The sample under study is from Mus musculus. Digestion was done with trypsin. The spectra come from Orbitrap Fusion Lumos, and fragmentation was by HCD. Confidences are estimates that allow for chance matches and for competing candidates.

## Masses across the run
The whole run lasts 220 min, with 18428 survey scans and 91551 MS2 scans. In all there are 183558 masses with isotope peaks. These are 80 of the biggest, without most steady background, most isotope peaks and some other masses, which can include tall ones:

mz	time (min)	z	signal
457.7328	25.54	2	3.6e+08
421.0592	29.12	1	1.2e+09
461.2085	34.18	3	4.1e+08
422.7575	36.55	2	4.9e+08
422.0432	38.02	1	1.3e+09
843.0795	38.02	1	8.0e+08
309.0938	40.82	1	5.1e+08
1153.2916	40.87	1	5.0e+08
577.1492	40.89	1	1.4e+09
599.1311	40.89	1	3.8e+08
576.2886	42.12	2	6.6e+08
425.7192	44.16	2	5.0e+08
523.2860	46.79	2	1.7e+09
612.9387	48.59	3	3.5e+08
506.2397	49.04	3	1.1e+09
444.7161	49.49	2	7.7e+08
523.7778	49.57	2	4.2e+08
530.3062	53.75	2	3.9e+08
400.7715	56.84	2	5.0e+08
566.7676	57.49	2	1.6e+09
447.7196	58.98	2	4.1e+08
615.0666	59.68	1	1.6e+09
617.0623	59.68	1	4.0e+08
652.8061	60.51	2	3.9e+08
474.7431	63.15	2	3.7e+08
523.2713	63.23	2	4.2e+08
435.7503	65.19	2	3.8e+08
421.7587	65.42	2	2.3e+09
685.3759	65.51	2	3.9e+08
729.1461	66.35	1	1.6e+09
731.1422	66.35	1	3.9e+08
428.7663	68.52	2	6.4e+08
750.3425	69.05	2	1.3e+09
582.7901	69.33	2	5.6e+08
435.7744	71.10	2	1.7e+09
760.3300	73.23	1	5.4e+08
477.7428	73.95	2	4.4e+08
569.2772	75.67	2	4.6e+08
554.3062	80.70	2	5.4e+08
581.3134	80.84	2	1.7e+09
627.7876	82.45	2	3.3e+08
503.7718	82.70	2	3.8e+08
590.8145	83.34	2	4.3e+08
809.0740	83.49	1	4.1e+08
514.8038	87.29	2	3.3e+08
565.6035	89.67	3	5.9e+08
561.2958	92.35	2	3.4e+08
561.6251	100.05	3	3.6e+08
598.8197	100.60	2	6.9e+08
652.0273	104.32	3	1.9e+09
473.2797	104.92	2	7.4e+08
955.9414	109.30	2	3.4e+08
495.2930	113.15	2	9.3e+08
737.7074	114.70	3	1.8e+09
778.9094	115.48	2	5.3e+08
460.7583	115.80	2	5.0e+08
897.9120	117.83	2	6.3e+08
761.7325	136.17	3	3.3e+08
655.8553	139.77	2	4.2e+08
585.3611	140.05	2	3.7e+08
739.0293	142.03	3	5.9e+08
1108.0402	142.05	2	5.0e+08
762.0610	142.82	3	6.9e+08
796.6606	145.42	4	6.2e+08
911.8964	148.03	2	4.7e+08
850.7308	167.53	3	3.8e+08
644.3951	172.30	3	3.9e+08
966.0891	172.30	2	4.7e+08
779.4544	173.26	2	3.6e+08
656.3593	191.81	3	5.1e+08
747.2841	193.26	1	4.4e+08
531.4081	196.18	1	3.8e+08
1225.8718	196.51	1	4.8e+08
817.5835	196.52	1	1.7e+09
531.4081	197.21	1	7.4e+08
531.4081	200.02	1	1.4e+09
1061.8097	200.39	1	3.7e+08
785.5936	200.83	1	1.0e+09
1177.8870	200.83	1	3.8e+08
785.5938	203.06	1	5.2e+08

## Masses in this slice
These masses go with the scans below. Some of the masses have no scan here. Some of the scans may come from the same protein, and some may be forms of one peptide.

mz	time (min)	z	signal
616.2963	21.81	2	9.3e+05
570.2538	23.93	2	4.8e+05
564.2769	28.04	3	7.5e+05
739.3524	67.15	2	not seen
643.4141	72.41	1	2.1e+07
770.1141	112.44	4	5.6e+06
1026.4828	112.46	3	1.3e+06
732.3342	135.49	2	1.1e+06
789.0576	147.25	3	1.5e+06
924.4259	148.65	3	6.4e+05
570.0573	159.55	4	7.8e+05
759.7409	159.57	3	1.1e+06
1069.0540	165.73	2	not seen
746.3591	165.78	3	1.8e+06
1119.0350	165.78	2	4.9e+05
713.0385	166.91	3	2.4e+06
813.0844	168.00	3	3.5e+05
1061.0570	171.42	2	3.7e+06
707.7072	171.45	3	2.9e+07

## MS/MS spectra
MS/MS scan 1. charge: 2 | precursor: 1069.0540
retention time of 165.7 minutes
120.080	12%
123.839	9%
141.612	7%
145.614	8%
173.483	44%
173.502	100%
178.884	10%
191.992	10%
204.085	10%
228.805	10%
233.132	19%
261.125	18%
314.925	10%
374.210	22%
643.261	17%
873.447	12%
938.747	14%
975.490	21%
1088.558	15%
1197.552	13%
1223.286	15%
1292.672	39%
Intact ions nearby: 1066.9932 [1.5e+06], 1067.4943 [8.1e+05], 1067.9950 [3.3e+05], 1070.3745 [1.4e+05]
Assignments:
975.490	y9
1088.558	y10 +L
1292.672	y12 +GF
261.125	b2 +M[Oxidation]I
374.210	b3 +L
873.447	y17-H2O++
233.132	a2
120.080	immonium F
Candidate sequences: {"M[Oxidation]ILDSLGVGFLGTGTEVFHK": "good, 90%"}
Protein: Cis-aconitate decarboxylase (Acod1, P54987)

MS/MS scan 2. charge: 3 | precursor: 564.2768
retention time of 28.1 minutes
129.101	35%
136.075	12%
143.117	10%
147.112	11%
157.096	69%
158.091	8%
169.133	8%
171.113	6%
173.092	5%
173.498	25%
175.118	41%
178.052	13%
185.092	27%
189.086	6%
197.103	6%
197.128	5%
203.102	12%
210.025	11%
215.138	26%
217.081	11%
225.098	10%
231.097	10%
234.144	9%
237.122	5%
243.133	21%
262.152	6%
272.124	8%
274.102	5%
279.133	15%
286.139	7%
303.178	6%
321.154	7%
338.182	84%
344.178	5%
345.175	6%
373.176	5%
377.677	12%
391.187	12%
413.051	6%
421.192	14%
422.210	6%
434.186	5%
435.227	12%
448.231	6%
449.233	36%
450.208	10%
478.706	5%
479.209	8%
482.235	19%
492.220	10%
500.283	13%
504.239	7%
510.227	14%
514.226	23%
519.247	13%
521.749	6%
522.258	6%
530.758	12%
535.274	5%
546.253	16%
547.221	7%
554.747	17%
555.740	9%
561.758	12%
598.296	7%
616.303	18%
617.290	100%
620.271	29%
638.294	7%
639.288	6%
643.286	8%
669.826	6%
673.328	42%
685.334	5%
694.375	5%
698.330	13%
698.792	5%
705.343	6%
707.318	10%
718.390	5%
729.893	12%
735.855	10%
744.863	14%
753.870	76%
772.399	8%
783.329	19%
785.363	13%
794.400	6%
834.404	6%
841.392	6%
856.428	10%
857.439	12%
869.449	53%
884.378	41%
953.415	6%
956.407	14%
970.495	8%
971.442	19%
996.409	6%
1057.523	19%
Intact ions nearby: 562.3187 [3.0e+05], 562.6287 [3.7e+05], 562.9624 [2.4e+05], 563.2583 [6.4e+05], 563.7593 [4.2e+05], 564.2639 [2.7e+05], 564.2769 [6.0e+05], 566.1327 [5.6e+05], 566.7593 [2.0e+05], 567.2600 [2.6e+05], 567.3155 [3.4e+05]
Assignments:
175.118	y1 +R
519.247	y4 +TQD
616.303	y5 +P
673.328	y6 +G
772.399	y7 +V
869.449	y8 +P
435.227	y8++
970.495	y9 +T
1057.523	y10 +S
669.826	y13++ +SGH
705.343	y14++ +A
753.870	y15++ +P
185.092	b2 +SP
158.091	y1-NH3
598.296	y5-H2O
744.863	y15-H2O++
422.210	b5-H2O
157.096	a2
286.139	internal STP
450.208	internal PASGH
Candidate sequences: {"SPPASGHSTPVGPTQDR": "firm, 99%"}
Protein: Protein phosphatase Slingshot homolog 3 (Ssh3, Q8K330)

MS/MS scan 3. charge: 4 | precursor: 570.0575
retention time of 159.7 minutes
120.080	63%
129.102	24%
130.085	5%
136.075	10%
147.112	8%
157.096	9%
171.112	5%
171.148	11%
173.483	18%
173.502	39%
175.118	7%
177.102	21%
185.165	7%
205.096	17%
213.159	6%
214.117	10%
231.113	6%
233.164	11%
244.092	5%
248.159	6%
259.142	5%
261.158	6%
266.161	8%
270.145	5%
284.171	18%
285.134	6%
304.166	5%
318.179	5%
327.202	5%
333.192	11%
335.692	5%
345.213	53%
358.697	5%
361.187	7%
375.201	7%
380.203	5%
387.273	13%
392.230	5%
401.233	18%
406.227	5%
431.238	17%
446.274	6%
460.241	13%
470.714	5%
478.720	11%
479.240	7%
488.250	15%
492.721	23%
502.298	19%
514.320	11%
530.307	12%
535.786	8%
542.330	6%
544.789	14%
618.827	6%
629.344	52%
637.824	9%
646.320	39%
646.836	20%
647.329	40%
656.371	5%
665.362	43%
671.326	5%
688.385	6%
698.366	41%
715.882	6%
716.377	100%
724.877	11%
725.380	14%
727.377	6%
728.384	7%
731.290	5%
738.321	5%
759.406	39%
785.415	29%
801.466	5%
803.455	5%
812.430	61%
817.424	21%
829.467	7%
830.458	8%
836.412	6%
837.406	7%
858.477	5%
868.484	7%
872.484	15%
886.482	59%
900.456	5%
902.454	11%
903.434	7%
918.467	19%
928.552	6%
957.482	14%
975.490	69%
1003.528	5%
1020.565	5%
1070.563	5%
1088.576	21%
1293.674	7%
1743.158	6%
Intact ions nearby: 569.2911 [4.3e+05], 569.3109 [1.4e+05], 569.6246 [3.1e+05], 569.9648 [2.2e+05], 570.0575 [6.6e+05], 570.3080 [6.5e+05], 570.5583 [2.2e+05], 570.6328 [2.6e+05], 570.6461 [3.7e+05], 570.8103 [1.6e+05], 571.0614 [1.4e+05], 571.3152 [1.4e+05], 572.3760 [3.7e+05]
Against scan 1, this peptide measures about 140.11 Da heavier. Recurring here: that scan's y9 and y10. Shifted by that mass: scan 1's b2 to 401.233 (b3 here), b3 to 514.320 (b4 here).
Assignments:
147.112	y1 +K
284.171	y2 +H
431.238	y3 +F
530.307	y4 +V
817.424	y7 +GTE
918.467	y8 +T
975.490	y9 +G
488.250	y9++
1088.576	y10 +L
544.789	y10++
646.836	y12++ +GF
724.877	y14++ +GV
401.233	b3 +RMI
514.320	b4 +L
629.344	b5 +D
716.377	b6 +S
358.697	b6++
829.467	b7 +L
886.482	b8 +G
759.406	b15++
129.102	y1-H2O
130.085	y1-NH3
266.161	y2-H2O
900.456	y8-H2O
957.482	y9-H2O
479.240	y9-H2O++
1070.563	y10-H2O
535.786	y10-H2O++
637.824	y12-H2O++
715.882	y14-H2O++
698.366	b6-H2O
812.430	b7-NH3
406.227	b7-H2O++
868.484	b8-H2O
688.385	a6
801.466	a7
157.096	internal GV
171.112	internal LG
177.102	internal GF-CO
205.096	internal GF
214.117	internal GVG
233.164	internal FL-CO
261.158	internal FL
285.134	internal FH
304.166	internal VGF
318.179	internal GFL
327.202	internal LGVG
361.187	internal GVGF
375.201	internal GFLG
120.080	immonium F
725.380	y14++ M+1
Candidate sequences: {"RMILDSLGVGFLGTGTEVFHK": "firm, 99%"}
Protein: Cis-aconitate decarboxylase (Acod1, P54987)

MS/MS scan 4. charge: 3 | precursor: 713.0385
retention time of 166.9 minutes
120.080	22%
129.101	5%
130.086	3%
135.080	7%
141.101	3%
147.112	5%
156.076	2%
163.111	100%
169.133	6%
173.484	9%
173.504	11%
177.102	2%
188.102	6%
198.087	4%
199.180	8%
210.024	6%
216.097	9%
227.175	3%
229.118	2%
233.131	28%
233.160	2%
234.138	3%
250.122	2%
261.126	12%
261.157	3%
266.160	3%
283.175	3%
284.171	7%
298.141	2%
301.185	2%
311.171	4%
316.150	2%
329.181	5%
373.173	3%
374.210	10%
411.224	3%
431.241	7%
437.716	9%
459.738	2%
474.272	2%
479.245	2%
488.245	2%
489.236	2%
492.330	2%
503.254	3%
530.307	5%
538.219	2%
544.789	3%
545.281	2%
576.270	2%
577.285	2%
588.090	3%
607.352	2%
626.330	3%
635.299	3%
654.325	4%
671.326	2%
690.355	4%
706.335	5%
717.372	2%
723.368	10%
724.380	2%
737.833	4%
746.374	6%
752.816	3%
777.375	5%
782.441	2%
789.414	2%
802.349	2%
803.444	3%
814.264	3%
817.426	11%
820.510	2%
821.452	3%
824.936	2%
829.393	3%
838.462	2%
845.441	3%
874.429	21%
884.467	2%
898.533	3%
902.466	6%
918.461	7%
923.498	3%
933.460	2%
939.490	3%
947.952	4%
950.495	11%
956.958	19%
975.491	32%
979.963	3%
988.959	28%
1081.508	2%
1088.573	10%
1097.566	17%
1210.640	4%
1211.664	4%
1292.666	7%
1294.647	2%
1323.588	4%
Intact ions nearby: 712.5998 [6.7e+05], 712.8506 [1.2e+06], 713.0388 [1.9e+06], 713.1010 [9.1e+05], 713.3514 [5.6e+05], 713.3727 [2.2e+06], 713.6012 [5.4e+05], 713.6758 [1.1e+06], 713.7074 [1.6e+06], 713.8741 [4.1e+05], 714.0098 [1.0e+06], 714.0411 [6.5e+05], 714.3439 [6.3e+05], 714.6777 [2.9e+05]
Same neutral mass as scan 1, at another charge. Shared peaks include that scan's b2, b3, y9, y10 and y12.
Assignments:
147.112	y1 +K
284.171	y2 +H
431.241	y3 +F
530.307	y4 +V
817.426	y7 +GTE
918.461	y8 +T
459.738	y8++
975.491	y9 +G
488.245	y9++
1088.573	y10 +L
544.789	y10++
1292.666	y12 +GF
824.936	y16++
626.330	y18+++ +LD
261.126	b2 +M[Oxidation]I
374.210	b3 +L
489.236	b4 +D
576.270	b5 +S
746.374	b7 +LG
845.441	b8 +V
902.466	b9 +G
129.101	y1-H2O
130.086	y1-NH3
266.160	y2-H2O
479.245	y9-H2O++
838.462	b9-CH4SO
884.467	b9-H2O
233.131	a2
198.087	internal GTG-H2O
216.097	internal GTG
298.141	internal LDS-H2O
316.150	internal LDS
329.181	internal LGTG
373.173	internal DSLG
120.080	immonium F
Candidate sequences: {"M[Oxidation]ILDSLGVGFLGTGTEVFHK": "firm, 99%"}
Protein: Cis-aconitate decarboxylase (Acod1, P54987)

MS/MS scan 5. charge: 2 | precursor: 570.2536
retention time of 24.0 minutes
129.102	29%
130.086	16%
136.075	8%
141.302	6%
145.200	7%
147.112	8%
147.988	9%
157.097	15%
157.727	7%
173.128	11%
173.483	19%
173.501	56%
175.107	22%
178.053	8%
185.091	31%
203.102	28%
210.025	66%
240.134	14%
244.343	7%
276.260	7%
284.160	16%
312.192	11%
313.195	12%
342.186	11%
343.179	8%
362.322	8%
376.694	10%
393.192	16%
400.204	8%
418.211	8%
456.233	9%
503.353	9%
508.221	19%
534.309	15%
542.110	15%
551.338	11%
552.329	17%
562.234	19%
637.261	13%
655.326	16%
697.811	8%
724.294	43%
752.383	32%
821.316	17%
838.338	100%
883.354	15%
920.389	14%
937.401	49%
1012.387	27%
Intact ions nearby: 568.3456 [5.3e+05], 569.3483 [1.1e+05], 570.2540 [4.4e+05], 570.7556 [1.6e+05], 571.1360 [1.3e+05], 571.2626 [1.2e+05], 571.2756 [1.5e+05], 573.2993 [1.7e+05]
Assignments:
393.192	y3 +SMR
508.221	y4 +D
637.261	y5 +E
724.294	y6 +S
838.338	y7 +N
937.401	y8 +V
203.102	b2 +TT
821.316	y7-NH3
920.389	y8-NH3
185.091	b2-H2O
284.160	b3-H2O
175.107	a2
Candidate sequences: {"TTVNSEDSMR": "firm, 99%"}
Protein: HEAT repeat-containing protein 5A (Heatr5a, Q5PRF0)

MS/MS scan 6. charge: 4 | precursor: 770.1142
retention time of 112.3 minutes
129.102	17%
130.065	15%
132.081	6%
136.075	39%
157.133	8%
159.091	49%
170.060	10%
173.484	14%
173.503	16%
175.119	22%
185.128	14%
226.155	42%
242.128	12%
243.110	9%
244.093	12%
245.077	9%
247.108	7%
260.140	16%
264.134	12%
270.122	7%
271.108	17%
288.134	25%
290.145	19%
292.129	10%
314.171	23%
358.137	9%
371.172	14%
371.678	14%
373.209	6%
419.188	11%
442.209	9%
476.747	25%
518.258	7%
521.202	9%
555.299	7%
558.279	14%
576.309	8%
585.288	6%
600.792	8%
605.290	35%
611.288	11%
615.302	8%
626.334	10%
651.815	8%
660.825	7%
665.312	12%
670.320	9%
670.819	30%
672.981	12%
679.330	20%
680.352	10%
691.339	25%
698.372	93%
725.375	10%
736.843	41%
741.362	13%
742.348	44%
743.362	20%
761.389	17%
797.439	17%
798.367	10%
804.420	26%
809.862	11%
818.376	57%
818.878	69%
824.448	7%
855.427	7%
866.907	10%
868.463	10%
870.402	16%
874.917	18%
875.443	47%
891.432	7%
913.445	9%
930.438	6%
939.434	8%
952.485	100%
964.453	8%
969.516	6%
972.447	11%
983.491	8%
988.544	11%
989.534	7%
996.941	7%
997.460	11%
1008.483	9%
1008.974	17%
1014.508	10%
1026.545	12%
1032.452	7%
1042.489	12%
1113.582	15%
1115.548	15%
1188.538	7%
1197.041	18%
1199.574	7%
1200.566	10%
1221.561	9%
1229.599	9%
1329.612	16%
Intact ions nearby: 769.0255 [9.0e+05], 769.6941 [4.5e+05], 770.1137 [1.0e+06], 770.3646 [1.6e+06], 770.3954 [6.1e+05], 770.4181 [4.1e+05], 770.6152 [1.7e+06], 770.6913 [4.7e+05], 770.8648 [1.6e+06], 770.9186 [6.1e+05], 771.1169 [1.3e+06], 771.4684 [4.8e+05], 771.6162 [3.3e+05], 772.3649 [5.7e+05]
Assignments:
175.119	y1 +R
290.145	y2 +D
419.188	y3 +E
518.258	y4 +V
605.290	y5 +S
742.348	y6 +H
371.678	y6++
855.427	y7 +I
952.485	y8 +P
476.747	y8++
1115.548	y9 +Y
558.279	y9++
1229.599	y10 +N
615.302	y10++
679.330	y11++ +Q
736.843	y12++ +D
818.376	y13++ +Y
874.917	y14++ +L
939.434	y15++ +E
996.941	y16++ +D
1197.041	y20++
798.367	y20+++
964.453	y25+++
288.134	b2 +WT
1014.508	b9
1200.566	b11 +AD
600.792	b11++
1329.612	b12 +E
665.312	b12++
670.320	y11-H2O++
670.819	y11-NH3++
809.862	y13-NH3++
930.438	y15-H2O++
1188.538	y20-NH3++
270.122	b2-H2O
371.172	b3-H2O
442.209	b4-H2O
260.140	a2
226.155	internal PK
243.110	internal QN
244.093	internal DQ
245.077	internal DE
358.137	internal DQN
521.202	internal YDQN
555.299	internal PKPTM
626.334	internal PKPTMA
136.075	immonium Y
159.091	immonium W
818.878	y13++ M+1
Candidate sequences: {"WTTAPKPTMADELYDQNYPIHSVEDR": "firm, 99%"}
Protein: Glycine amidinotransferase, mitochondrial (Gatm, Q9D964)
Probable co-eluting peptide: YQLEKEDSVEVLAIDNTSVR, charge 3, m/z 770.06; its peaks: b2 292.129, y5 576.309, y6 691.339, y7 804.420, y9 988.544, b10 1221.561

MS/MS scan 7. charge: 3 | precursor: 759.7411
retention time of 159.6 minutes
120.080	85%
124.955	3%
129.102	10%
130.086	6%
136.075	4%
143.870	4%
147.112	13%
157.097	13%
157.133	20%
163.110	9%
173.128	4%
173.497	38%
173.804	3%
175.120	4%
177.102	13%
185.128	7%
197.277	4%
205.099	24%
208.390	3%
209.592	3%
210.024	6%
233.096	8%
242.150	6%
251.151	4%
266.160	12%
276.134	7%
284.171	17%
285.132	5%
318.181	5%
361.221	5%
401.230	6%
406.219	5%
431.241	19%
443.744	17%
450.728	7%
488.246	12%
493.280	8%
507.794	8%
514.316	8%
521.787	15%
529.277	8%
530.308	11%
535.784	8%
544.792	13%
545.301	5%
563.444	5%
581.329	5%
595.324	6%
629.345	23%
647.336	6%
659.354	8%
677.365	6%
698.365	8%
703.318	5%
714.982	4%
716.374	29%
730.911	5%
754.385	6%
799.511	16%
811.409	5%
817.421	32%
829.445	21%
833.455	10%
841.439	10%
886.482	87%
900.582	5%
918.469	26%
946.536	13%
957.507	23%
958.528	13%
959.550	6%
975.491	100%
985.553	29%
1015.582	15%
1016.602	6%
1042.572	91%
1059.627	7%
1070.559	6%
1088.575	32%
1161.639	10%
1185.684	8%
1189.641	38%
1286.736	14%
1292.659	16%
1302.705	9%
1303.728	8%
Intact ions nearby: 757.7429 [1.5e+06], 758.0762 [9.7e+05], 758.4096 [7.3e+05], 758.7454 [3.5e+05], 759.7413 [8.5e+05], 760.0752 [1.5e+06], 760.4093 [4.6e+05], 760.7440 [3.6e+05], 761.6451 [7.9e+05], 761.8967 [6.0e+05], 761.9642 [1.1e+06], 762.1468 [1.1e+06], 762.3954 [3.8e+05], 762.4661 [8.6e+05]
Same neutral mass as scan 3, in a different charge state and at about the same time. Shared peaks include scan 3's y3, y4, y7, y8, y9, y9++, y10 and y10++.
Assignments:
147.112	y1 +K
284.171	y2 +H
431.241	y3 +F
530.308	y4 +V
659.354	y5 +E
817.421	y7 +GT
918.469	y8 +T
975.491	y9 +G
488.246	y9++
1088.575	y10 +L
544.792	y10++
1292.659	y12 +GF
401.230	b3 +RMI
514.316	b4 +L
629.345	b5 +D
716.374	b6 +S
886.482	b8 +LG
443.744	b8++
985.553	b9 +V
493.280	b9++
1042.572	b10 +G
521.787	b10++
1189.641	b11 +F
595.324	b11++
730.911	b14++ +LGT
129.102	y1-H2O
130.086	y1-NH3
266.160	y2-H2O
450.728	y8-H2O++
1070.559	y10-H2O
535.784	y10-H2O++
698.365	b6-H2O
1161.639	a11
157.097	internal GV
177.102	internal GF-CO
205.099	internal GF
318.181	internal GFL
120.080	immonium F
Candidate sequences: {"RMILDSLGVGFLGTGTEVFHK": "firm, 99%"}
Protein: Cis-aconitate decarboxylase (Acod1, P54987)

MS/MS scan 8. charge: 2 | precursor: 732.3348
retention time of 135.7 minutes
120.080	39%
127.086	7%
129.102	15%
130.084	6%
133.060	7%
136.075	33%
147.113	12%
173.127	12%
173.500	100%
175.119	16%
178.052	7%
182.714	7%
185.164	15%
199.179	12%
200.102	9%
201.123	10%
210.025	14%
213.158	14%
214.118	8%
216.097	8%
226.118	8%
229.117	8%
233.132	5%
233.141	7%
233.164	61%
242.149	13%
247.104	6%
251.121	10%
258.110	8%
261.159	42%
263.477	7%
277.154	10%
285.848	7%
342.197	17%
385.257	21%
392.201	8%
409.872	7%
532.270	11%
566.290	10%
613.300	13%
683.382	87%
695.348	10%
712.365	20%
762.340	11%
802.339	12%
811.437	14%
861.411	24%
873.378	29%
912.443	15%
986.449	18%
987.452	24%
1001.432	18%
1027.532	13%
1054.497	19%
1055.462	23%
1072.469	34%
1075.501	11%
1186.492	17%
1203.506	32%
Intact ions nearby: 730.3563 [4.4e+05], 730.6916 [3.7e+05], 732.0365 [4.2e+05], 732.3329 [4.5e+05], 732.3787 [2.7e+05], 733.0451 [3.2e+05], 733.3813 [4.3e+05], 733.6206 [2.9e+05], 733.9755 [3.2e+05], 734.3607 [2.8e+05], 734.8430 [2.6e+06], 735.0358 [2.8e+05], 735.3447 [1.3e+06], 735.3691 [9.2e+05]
Assignments:
133.060	y1 +N
247.104	y2 +N
802.339	y6
873.378	y7 +A
1001.432	y8 +Q
1072.469	y9 +A
1203.506	y10 +M
261.159	b2 +LF
392.201	b3 +M
1054.497	b9
1186.492	y10-NH3
233.164	a2
120.080	immonium F
136.075	immonium Y
Candidate sequences: {"LFMAQALQEYNN and a sodium ion in place of a proton (+21.982 Da), position not fixed by the fragments": "good, 90%"}
Protein: Eukaryotic translation initiation factor 3 subunit H (Eif3h, Q91WK2)

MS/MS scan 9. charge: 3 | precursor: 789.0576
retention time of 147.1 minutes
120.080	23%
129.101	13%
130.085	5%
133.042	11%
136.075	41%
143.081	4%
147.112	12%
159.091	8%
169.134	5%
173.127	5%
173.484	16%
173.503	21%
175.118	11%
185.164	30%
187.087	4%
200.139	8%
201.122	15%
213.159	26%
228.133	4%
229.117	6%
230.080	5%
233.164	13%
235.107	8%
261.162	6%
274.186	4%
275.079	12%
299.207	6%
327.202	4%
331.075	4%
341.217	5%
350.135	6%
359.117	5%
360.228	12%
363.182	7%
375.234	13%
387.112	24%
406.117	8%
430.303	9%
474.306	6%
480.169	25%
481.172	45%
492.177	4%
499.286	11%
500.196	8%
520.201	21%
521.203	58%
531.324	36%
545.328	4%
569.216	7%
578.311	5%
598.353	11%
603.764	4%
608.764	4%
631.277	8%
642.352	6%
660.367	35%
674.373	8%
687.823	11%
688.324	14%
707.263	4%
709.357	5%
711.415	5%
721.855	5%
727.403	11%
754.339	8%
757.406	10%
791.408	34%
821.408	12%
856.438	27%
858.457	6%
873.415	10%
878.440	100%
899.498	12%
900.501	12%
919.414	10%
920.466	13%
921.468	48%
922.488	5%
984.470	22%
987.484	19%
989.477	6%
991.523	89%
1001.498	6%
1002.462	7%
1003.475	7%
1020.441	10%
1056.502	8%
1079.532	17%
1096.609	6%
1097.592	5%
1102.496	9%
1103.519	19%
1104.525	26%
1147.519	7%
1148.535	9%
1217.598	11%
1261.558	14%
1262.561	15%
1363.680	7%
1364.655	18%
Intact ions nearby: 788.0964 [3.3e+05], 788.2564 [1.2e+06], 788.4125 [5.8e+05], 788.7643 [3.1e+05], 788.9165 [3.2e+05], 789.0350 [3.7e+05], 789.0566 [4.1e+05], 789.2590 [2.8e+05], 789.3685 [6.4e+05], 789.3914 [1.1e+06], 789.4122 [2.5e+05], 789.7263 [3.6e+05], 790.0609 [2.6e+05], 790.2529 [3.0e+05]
Assignments:
175.118	y1 +R
274.186	y2 +V
375.234	y3 +T
474.306	y4 +V
531.324	y5 +G
660.367	y6 +E
791.408	y7 +M
878.440	y8 +S
991.523	y9 +L
200.139	b2 +KA
299.207	b3 +V
499.286	b5 +AE
598.353	b6 +V
727.403	b7 +E
856.438	b8 +E
987.484	b9 +M
1147.519	b10 +C[Carbamidomethyl]
1261.558	b11 +N
631.277	b11++
687.823	b12++ +I
642.352	y6-H2O
341.217	internal NIL
133.042	immonium C(cam)
688.324	b12++ M+1
1262.561	b11 M+1
Candidate sequences: {"KAVAEVEEMC[Carbamidomethyl]NILSMEGVTVR": "firm, 99%"}
Protein: Glycine amidinotransferase, mitochondrial (Gatm, Q9D964)

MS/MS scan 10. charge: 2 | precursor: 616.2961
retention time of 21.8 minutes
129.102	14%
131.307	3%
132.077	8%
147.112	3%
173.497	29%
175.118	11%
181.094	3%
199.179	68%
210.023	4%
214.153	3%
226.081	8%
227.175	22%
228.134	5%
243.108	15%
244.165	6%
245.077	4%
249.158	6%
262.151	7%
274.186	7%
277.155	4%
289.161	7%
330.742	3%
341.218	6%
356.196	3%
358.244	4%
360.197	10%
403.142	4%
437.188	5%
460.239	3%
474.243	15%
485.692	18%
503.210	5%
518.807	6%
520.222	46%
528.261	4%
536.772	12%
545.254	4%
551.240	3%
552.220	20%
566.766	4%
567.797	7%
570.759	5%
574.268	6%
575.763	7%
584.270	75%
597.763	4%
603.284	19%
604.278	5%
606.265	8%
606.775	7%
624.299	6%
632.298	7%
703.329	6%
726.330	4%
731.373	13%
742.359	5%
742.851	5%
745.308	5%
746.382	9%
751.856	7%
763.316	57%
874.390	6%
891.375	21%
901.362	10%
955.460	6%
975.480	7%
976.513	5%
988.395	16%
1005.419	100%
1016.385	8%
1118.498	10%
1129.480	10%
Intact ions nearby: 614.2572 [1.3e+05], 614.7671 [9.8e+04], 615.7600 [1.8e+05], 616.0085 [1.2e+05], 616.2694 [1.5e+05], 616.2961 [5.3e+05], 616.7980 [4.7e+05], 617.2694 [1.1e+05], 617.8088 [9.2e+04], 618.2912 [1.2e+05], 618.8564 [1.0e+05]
Assignments:
175.118	y1 +R
289.161	y2 +N
360.197	y3 +A
474.243	y4 +N
603.284	y5 +E
763.316	y6 +C[Carbamidomethyl]
891.375	y7 +Q
1005.419	y8 +N
503.210	y8++
1118.498	y9 +I
227.175	b2 +II
341.218	b3 +N
745.308	y6-H2O
437.188	y7-H2O++
988.395	y8-NH3
551.240	y9-NH3++
199.179	a2
228.134	internal IN
243.108	internal NQ
Candidate sequences: {"IINQC[Carbamidomethyl]ENANR": "firm, 99%"}
Protein: HEAT repeat-containing protein 5A (Heatr5a, Q5PRF0)

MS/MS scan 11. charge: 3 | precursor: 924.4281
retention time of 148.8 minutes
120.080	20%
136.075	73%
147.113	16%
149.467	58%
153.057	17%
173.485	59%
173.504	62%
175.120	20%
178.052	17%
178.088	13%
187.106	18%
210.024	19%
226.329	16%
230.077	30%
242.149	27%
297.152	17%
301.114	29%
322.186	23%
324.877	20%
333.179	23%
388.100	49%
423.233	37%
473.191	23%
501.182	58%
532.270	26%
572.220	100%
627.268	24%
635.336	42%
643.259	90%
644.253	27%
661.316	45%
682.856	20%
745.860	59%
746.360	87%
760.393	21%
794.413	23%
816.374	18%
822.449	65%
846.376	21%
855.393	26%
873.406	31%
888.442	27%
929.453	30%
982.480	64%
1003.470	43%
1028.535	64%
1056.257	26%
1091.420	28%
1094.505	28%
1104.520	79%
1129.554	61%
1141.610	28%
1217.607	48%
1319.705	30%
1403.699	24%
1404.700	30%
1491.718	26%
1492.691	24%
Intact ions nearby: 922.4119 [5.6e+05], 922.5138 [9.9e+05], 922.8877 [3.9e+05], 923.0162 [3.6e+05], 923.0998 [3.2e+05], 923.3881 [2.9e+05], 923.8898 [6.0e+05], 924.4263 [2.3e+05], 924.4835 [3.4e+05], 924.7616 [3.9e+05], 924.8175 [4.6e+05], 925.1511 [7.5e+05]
Assignments:
175.120	y1 +R
322.186	y2 +F
423.233	y3 +T
822.449	y7
982.480	y8 +C[Carbamidomethyl]
1129.554	y9 +F
745.860	y12++ +PTY
230.077	b2 +ND
301.114	b3 +A
873.406	b9
816.374	y14-NH3++
855.393	b9-H2O
572.220	internal TYFC[Carbamidomethyl]
120.080	immonium F
136.075	immonium Y
746.360	y12++ M+1
Candidate sequences: {"NDAESSGVLYSSAPTYFC[Carbamidomethyl]GQTLTFR": "good, 90%"}
Protein: Cytokine receptor-like factor 3 (Crlf3, Q9Z2L7)

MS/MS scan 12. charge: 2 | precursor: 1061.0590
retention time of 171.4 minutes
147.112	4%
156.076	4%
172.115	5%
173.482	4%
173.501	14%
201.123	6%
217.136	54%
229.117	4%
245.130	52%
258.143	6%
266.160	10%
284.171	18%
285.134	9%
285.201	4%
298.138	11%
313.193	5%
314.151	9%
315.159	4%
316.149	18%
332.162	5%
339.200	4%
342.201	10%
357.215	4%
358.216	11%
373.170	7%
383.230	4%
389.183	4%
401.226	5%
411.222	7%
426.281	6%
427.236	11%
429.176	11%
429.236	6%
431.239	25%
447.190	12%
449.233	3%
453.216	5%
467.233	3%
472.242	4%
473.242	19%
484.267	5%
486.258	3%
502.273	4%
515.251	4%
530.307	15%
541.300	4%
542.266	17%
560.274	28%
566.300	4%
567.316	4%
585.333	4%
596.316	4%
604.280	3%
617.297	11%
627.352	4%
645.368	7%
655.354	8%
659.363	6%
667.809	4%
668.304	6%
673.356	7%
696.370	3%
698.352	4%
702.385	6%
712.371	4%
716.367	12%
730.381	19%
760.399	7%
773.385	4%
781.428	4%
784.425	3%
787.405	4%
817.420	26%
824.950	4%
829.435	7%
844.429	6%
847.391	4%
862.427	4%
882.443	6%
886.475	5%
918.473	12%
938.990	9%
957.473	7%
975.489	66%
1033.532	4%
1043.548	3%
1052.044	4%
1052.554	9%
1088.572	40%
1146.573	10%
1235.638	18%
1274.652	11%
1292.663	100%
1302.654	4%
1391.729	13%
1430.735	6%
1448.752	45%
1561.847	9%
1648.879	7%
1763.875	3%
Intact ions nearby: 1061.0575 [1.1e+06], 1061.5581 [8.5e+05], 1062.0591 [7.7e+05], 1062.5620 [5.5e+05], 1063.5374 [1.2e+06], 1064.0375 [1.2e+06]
Compared with scan 1, this peptide measures about 15.99 Da lighter. Recurring here: that scan's y9, y10 and y12. Moved by the same mass: that scan's b2 to 245.130, b3 to 358.216.
Assignments:
147.112	y1 +K
284.171	y2 +H
431.239	y3 +F
530.307	y4 +V
659.363	y5 +E
760.399	y6 +T
817.420	y7 +G
918.473	y8 +T
975.489	y9 +G
1088.572	y10 +L
1235.638	y11 +F
1292.663	y12 +G
1391.729	y13 +V
696.370	y13++
1448.752	y14 +G
1561.847	y15 +L
781.428	y15++
1648.879	y16 +S
824.950	y16++
1763.875	y17 +D
882.443	y17++
938.990	y18++ +L
245.130	b2 +MI
358.216	b3 +L
473.242	b4 +D
560.274	b5 +S
673.356	b6 +L
730.381	b7 +G
829.435	b8 +V
886.475	b9 +G
1033.532	b10 +F
266.160	y2-H2O
957.473	y9-H2O
1274.652	y12-H2O
1430.735	y14-H2O
716.367	y14-NH3++
542.266	b5-H2O
655.354	b6-H2O
712.371	b7-H2O
217.136	a2
645.368	a6
702.385	a7
1052.044	precursor-H2O++
1052.554	precursor-NH3++
201.123	internal SL
229.117	internal LD
258.143	internal SLG
285.134	internal FH
298.138	internal LDS-H2O
316.149	internal LDS
342.201	internal ILD
357.215	internal SLGV
373.170	internal DSLG
429.236	internal ILDS
Candidate sequences: {"MILDSLGVGFLGTGTEVFHK": "firm, 99%"}
Protein: Cis-aconitate decarboxylase (Acod1, P54987)

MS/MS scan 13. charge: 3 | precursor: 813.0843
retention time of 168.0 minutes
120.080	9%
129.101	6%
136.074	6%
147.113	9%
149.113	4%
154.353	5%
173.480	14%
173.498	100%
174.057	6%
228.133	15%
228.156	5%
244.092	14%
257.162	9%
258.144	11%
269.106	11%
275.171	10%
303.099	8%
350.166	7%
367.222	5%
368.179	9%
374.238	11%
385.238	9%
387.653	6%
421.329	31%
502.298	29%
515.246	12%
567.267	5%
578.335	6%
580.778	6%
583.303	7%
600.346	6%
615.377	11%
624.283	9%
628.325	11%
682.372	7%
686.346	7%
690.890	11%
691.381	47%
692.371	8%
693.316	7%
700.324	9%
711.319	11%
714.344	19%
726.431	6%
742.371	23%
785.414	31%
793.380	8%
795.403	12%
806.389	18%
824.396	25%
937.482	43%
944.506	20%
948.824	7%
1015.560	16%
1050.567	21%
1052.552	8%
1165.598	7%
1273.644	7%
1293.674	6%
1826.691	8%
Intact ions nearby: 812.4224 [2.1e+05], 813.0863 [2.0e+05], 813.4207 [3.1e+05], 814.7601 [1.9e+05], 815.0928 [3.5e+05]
Assignments:
147.113	y1 +K
275.171	y2 +Q
374.238	y3 +V
502.298	y5 +GA
615.377	y6 +L
944.506	y9 +SNQ
1015.560	y10 +A
1273.644	y12 +EE
174.057	b1 +[Acetyl]-M
303.099	b2 +E
624.283	b5 +LAH
711.319	b6 +S
824.396	b7 +L
937.482	b8 +L
1050.567	b9 +L
1293.674	b11 +NE
129.101	y1-H2O
257.162	y2-H2O
258.144	y2-NH3
628.325	y12-H2O++
742.371	y14-NH3++
693.316	b6-H2O
806.389	b7-H2O
228.133	internal GAV
Candidate sequences: {"[Acetyl]-MELAHSLLLNEEASNQLGAVQK": "firm, 99%"}
Protein: HEAT repeat-containing protein 5A (Heatr5a, Q5PRF0)

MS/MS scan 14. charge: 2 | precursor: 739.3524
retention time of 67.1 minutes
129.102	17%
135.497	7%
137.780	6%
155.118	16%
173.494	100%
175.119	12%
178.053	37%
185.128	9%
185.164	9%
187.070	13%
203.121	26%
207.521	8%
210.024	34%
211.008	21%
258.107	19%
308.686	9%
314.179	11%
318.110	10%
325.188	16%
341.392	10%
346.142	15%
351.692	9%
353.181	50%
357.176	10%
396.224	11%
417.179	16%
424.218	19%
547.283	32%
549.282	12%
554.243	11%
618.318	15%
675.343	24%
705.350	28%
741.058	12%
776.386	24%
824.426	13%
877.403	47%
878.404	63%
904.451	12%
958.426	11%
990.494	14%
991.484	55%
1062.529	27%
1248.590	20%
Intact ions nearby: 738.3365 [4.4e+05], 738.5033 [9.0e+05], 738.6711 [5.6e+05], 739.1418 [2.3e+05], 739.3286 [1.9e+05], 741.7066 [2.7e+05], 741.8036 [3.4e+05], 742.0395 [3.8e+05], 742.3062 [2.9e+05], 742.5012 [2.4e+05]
Assignments:
175.119	y1 +R
618.318	y5
675.343	y6 +G
877.403	y8 +SD
990.494	y9 +L
346.142	b3 +VMD
417.179	b4 +A
203.121	a2
Candidate sequences: {"VMDAALSDGNVETR": "firm, 99%"}
Protein: HEAT repeat-containing protein 5A (Heatr5a, Q5PRF0)

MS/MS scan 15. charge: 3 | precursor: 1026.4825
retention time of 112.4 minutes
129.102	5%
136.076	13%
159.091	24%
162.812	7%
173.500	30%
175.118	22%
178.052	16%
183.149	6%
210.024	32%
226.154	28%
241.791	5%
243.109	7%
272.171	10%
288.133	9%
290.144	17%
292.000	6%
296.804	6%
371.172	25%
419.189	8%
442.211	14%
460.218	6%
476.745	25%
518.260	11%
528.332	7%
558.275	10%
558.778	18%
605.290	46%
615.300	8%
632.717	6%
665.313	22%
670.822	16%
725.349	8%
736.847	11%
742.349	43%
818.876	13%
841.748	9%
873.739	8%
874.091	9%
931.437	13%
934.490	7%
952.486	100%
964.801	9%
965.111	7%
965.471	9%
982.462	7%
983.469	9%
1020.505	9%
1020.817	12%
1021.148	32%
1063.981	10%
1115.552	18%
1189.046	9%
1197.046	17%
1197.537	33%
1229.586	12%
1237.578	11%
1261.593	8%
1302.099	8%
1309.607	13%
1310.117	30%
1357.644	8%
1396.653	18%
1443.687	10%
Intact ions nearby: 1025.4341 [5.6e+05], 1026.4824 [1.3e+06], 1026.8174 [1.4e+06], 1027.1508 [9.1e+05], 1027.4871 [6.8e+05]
Same neutral mass as scan 6, at another charge and at about the same time. Recurring here: scan 6's y8, y8++, y9, y9++, y10, y10++, y12++ and y20++.
Assignments:
175.118	y1 +R
290.144	y2 +D
419.189	y3 +E
518.260	y4 +V
605.290	y5 +S
742.349	y6 +H
952.486	y8 +PI
476.745	y8++
1115.552	y9 +Y
558.275	y9++
1229.586	y10 +N
615.300	y10++
1357.644	y11 +Q
736.847	y12++ +D
1197.046	y20++
1309.607	y22++ +PK
288.133	b2 +WT
460.218	b4 +TA
665.313	b12++
934.490	y8-H2O
670.822	y11-NH3++
371.172	b3-H2O
442.211	b4-H2O
1020.817	precursor-NH3+++
226.154	internal PK
243.109	internal QN
136.076	immonium Y
159.091	immonium W
1021.148	precursor-NH3+++ M+1
1197.537	y20++ M+1
1310.117	y22++ M+1
Candidate sequences: {"WTTAPKPTMADELYDQNYPIHSVEDR": "firm, 99%"}
Protein: Glycine amidinotransferase, mitochondrial (Gatm, Q9D964)

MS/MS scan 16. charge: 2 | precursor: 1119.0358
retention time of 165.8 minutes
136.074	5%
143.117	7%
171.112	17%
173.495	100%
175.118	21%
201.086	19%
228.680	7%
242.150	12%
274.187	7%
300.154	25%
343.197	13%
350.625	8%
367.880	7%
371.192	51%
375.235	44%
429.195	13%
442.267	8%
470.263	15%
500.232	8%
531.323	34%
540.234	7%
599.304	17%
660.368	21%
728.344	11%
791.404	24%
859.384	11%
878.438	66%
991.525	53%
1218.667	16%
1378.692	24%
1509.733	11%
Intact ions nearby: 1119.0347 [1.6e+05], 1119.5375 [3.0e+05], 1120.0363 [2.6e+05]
Against scan 9, the neutral mass is about 128.09 Da lighter. Shared peaks include that scan's y1, y2, y3, y5, y6, y7, y8 and y9. Moved by the same mass: that scan's b3 to 171.112 (b2 here), b5 to 371.192 (b4 here), b6 to 470.263 (b5 here), b7 to 599.304 (b6 here), b8 to 728.344 (b7 here).
Assignments:
175.118	y1 +R
274.187	y2 +V
375.235	y3 +T
531.323	y5 +GV
660.368	y6 +E
791.404	y7 +M
878.438	y8 +S
991.525	y9 +L
1218.667	y11 +NI
1378.692	y12 +C[Carbamidomethyl]
1509.733	y13 +M
171.112	b2 +AV
242.150	b3 +A
371.192	b4 +E
470.263	b5 +V
599.304	b6 +E
728.344	b7 +E
859.384	b8 +M
143.117	a2
343.197	a4
442.267	a5
201.086	internal AE
300.154	internal VAE
429.195	internal AEVE
Candidate sequences: {"AVAEVEEMC[Carbamidomethyl]NILSMEGVTVR": "firm, 99%"}
Protein: Glycine amidinotransferase, mitochondrial (Gatm, Q9D964)

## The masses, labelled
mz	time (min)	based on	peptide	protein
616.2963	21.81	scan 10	IINQC[Carbamidomethyl]ENANR	Heatr5a
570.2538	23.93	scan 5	TTVNSEDSMR	Heatr5a
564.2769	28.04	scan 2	SPPASGHSTPVGPTQDR	Ssh3
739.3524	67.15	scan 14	VMDAALSDGNVETR	Heatr5a
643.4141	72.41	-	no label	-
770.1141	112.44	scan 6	WTTAPKPTMADELYDQNYPIHSVEDR	Gatm
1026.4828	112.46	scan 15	WTTAPKPTMADELYDQNYPIHSVEDR	Gatm
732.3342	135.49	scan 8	LFMAQALQEYNN with a sodium ion in place of a proton (+21.982 Da) (unlocalised)	Eif3h
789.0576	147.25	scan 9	KAVAEVEEMC[Carbamidomethyl]NILSMEGVTVR	Gatm
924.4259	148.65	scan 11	NDAESSGVLYSSAPTYFC[Carbamidomethyl]GQTLTFR	Crlf3
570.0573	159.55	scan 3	RMILDSLGVGFLGTGTEVFHK	Acod1
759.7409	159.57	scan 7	RMILDSLGVGFLGTGTEVFHK	Acod1
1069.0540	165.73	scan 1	M[Oxidation]ILDSLGVGFLGTGTEVFHK	Acod1
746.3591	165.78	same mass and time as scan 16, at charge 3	AVAEVEEMC[Carbamidomethyl]NILSMEGVTVR	Gatm
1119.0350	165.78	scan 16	AVAEVEEMC[Carbamidomethyl]NILSMEGVTVR	Gatm
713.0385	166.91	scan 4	M[Oxidation]ILDSLGVGFLGTGTEVFHK	Acod1
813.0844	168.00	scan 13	[Acetyl]-MELAHSLLLNEEASNQLGAVQK	Heatr5a
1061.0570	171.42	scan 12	MILDSLGVGFLGTGTEVFHK	Acod1
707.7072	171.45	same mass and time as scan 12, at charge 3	MILDSLGVGFLGTGTEVFHK	Acod1

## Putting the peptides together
- Scans 1, 3, 4, 7 and 12: 2 peptides of Cis-aconitate decarboxylase (Acod1, P54987). These scans cover residues 32-52 of its 488 residues.
- Scans 5, 10, 13 and 14: 4 peptides of HEAT repeat-containing protein 5A (Heatr5a, Q5PRF0). These scans cover residues 1-22, 394-407, 1231-1240 and 1419-1428 of its 2038 residues.
- Scans 6, 9, 15 and 16: 3 peptides of Glycine amidinotransferase, mitochondrial (Gatm, Q9D964). These scans cover residues 122-142 and 210-235 of its 423 residues.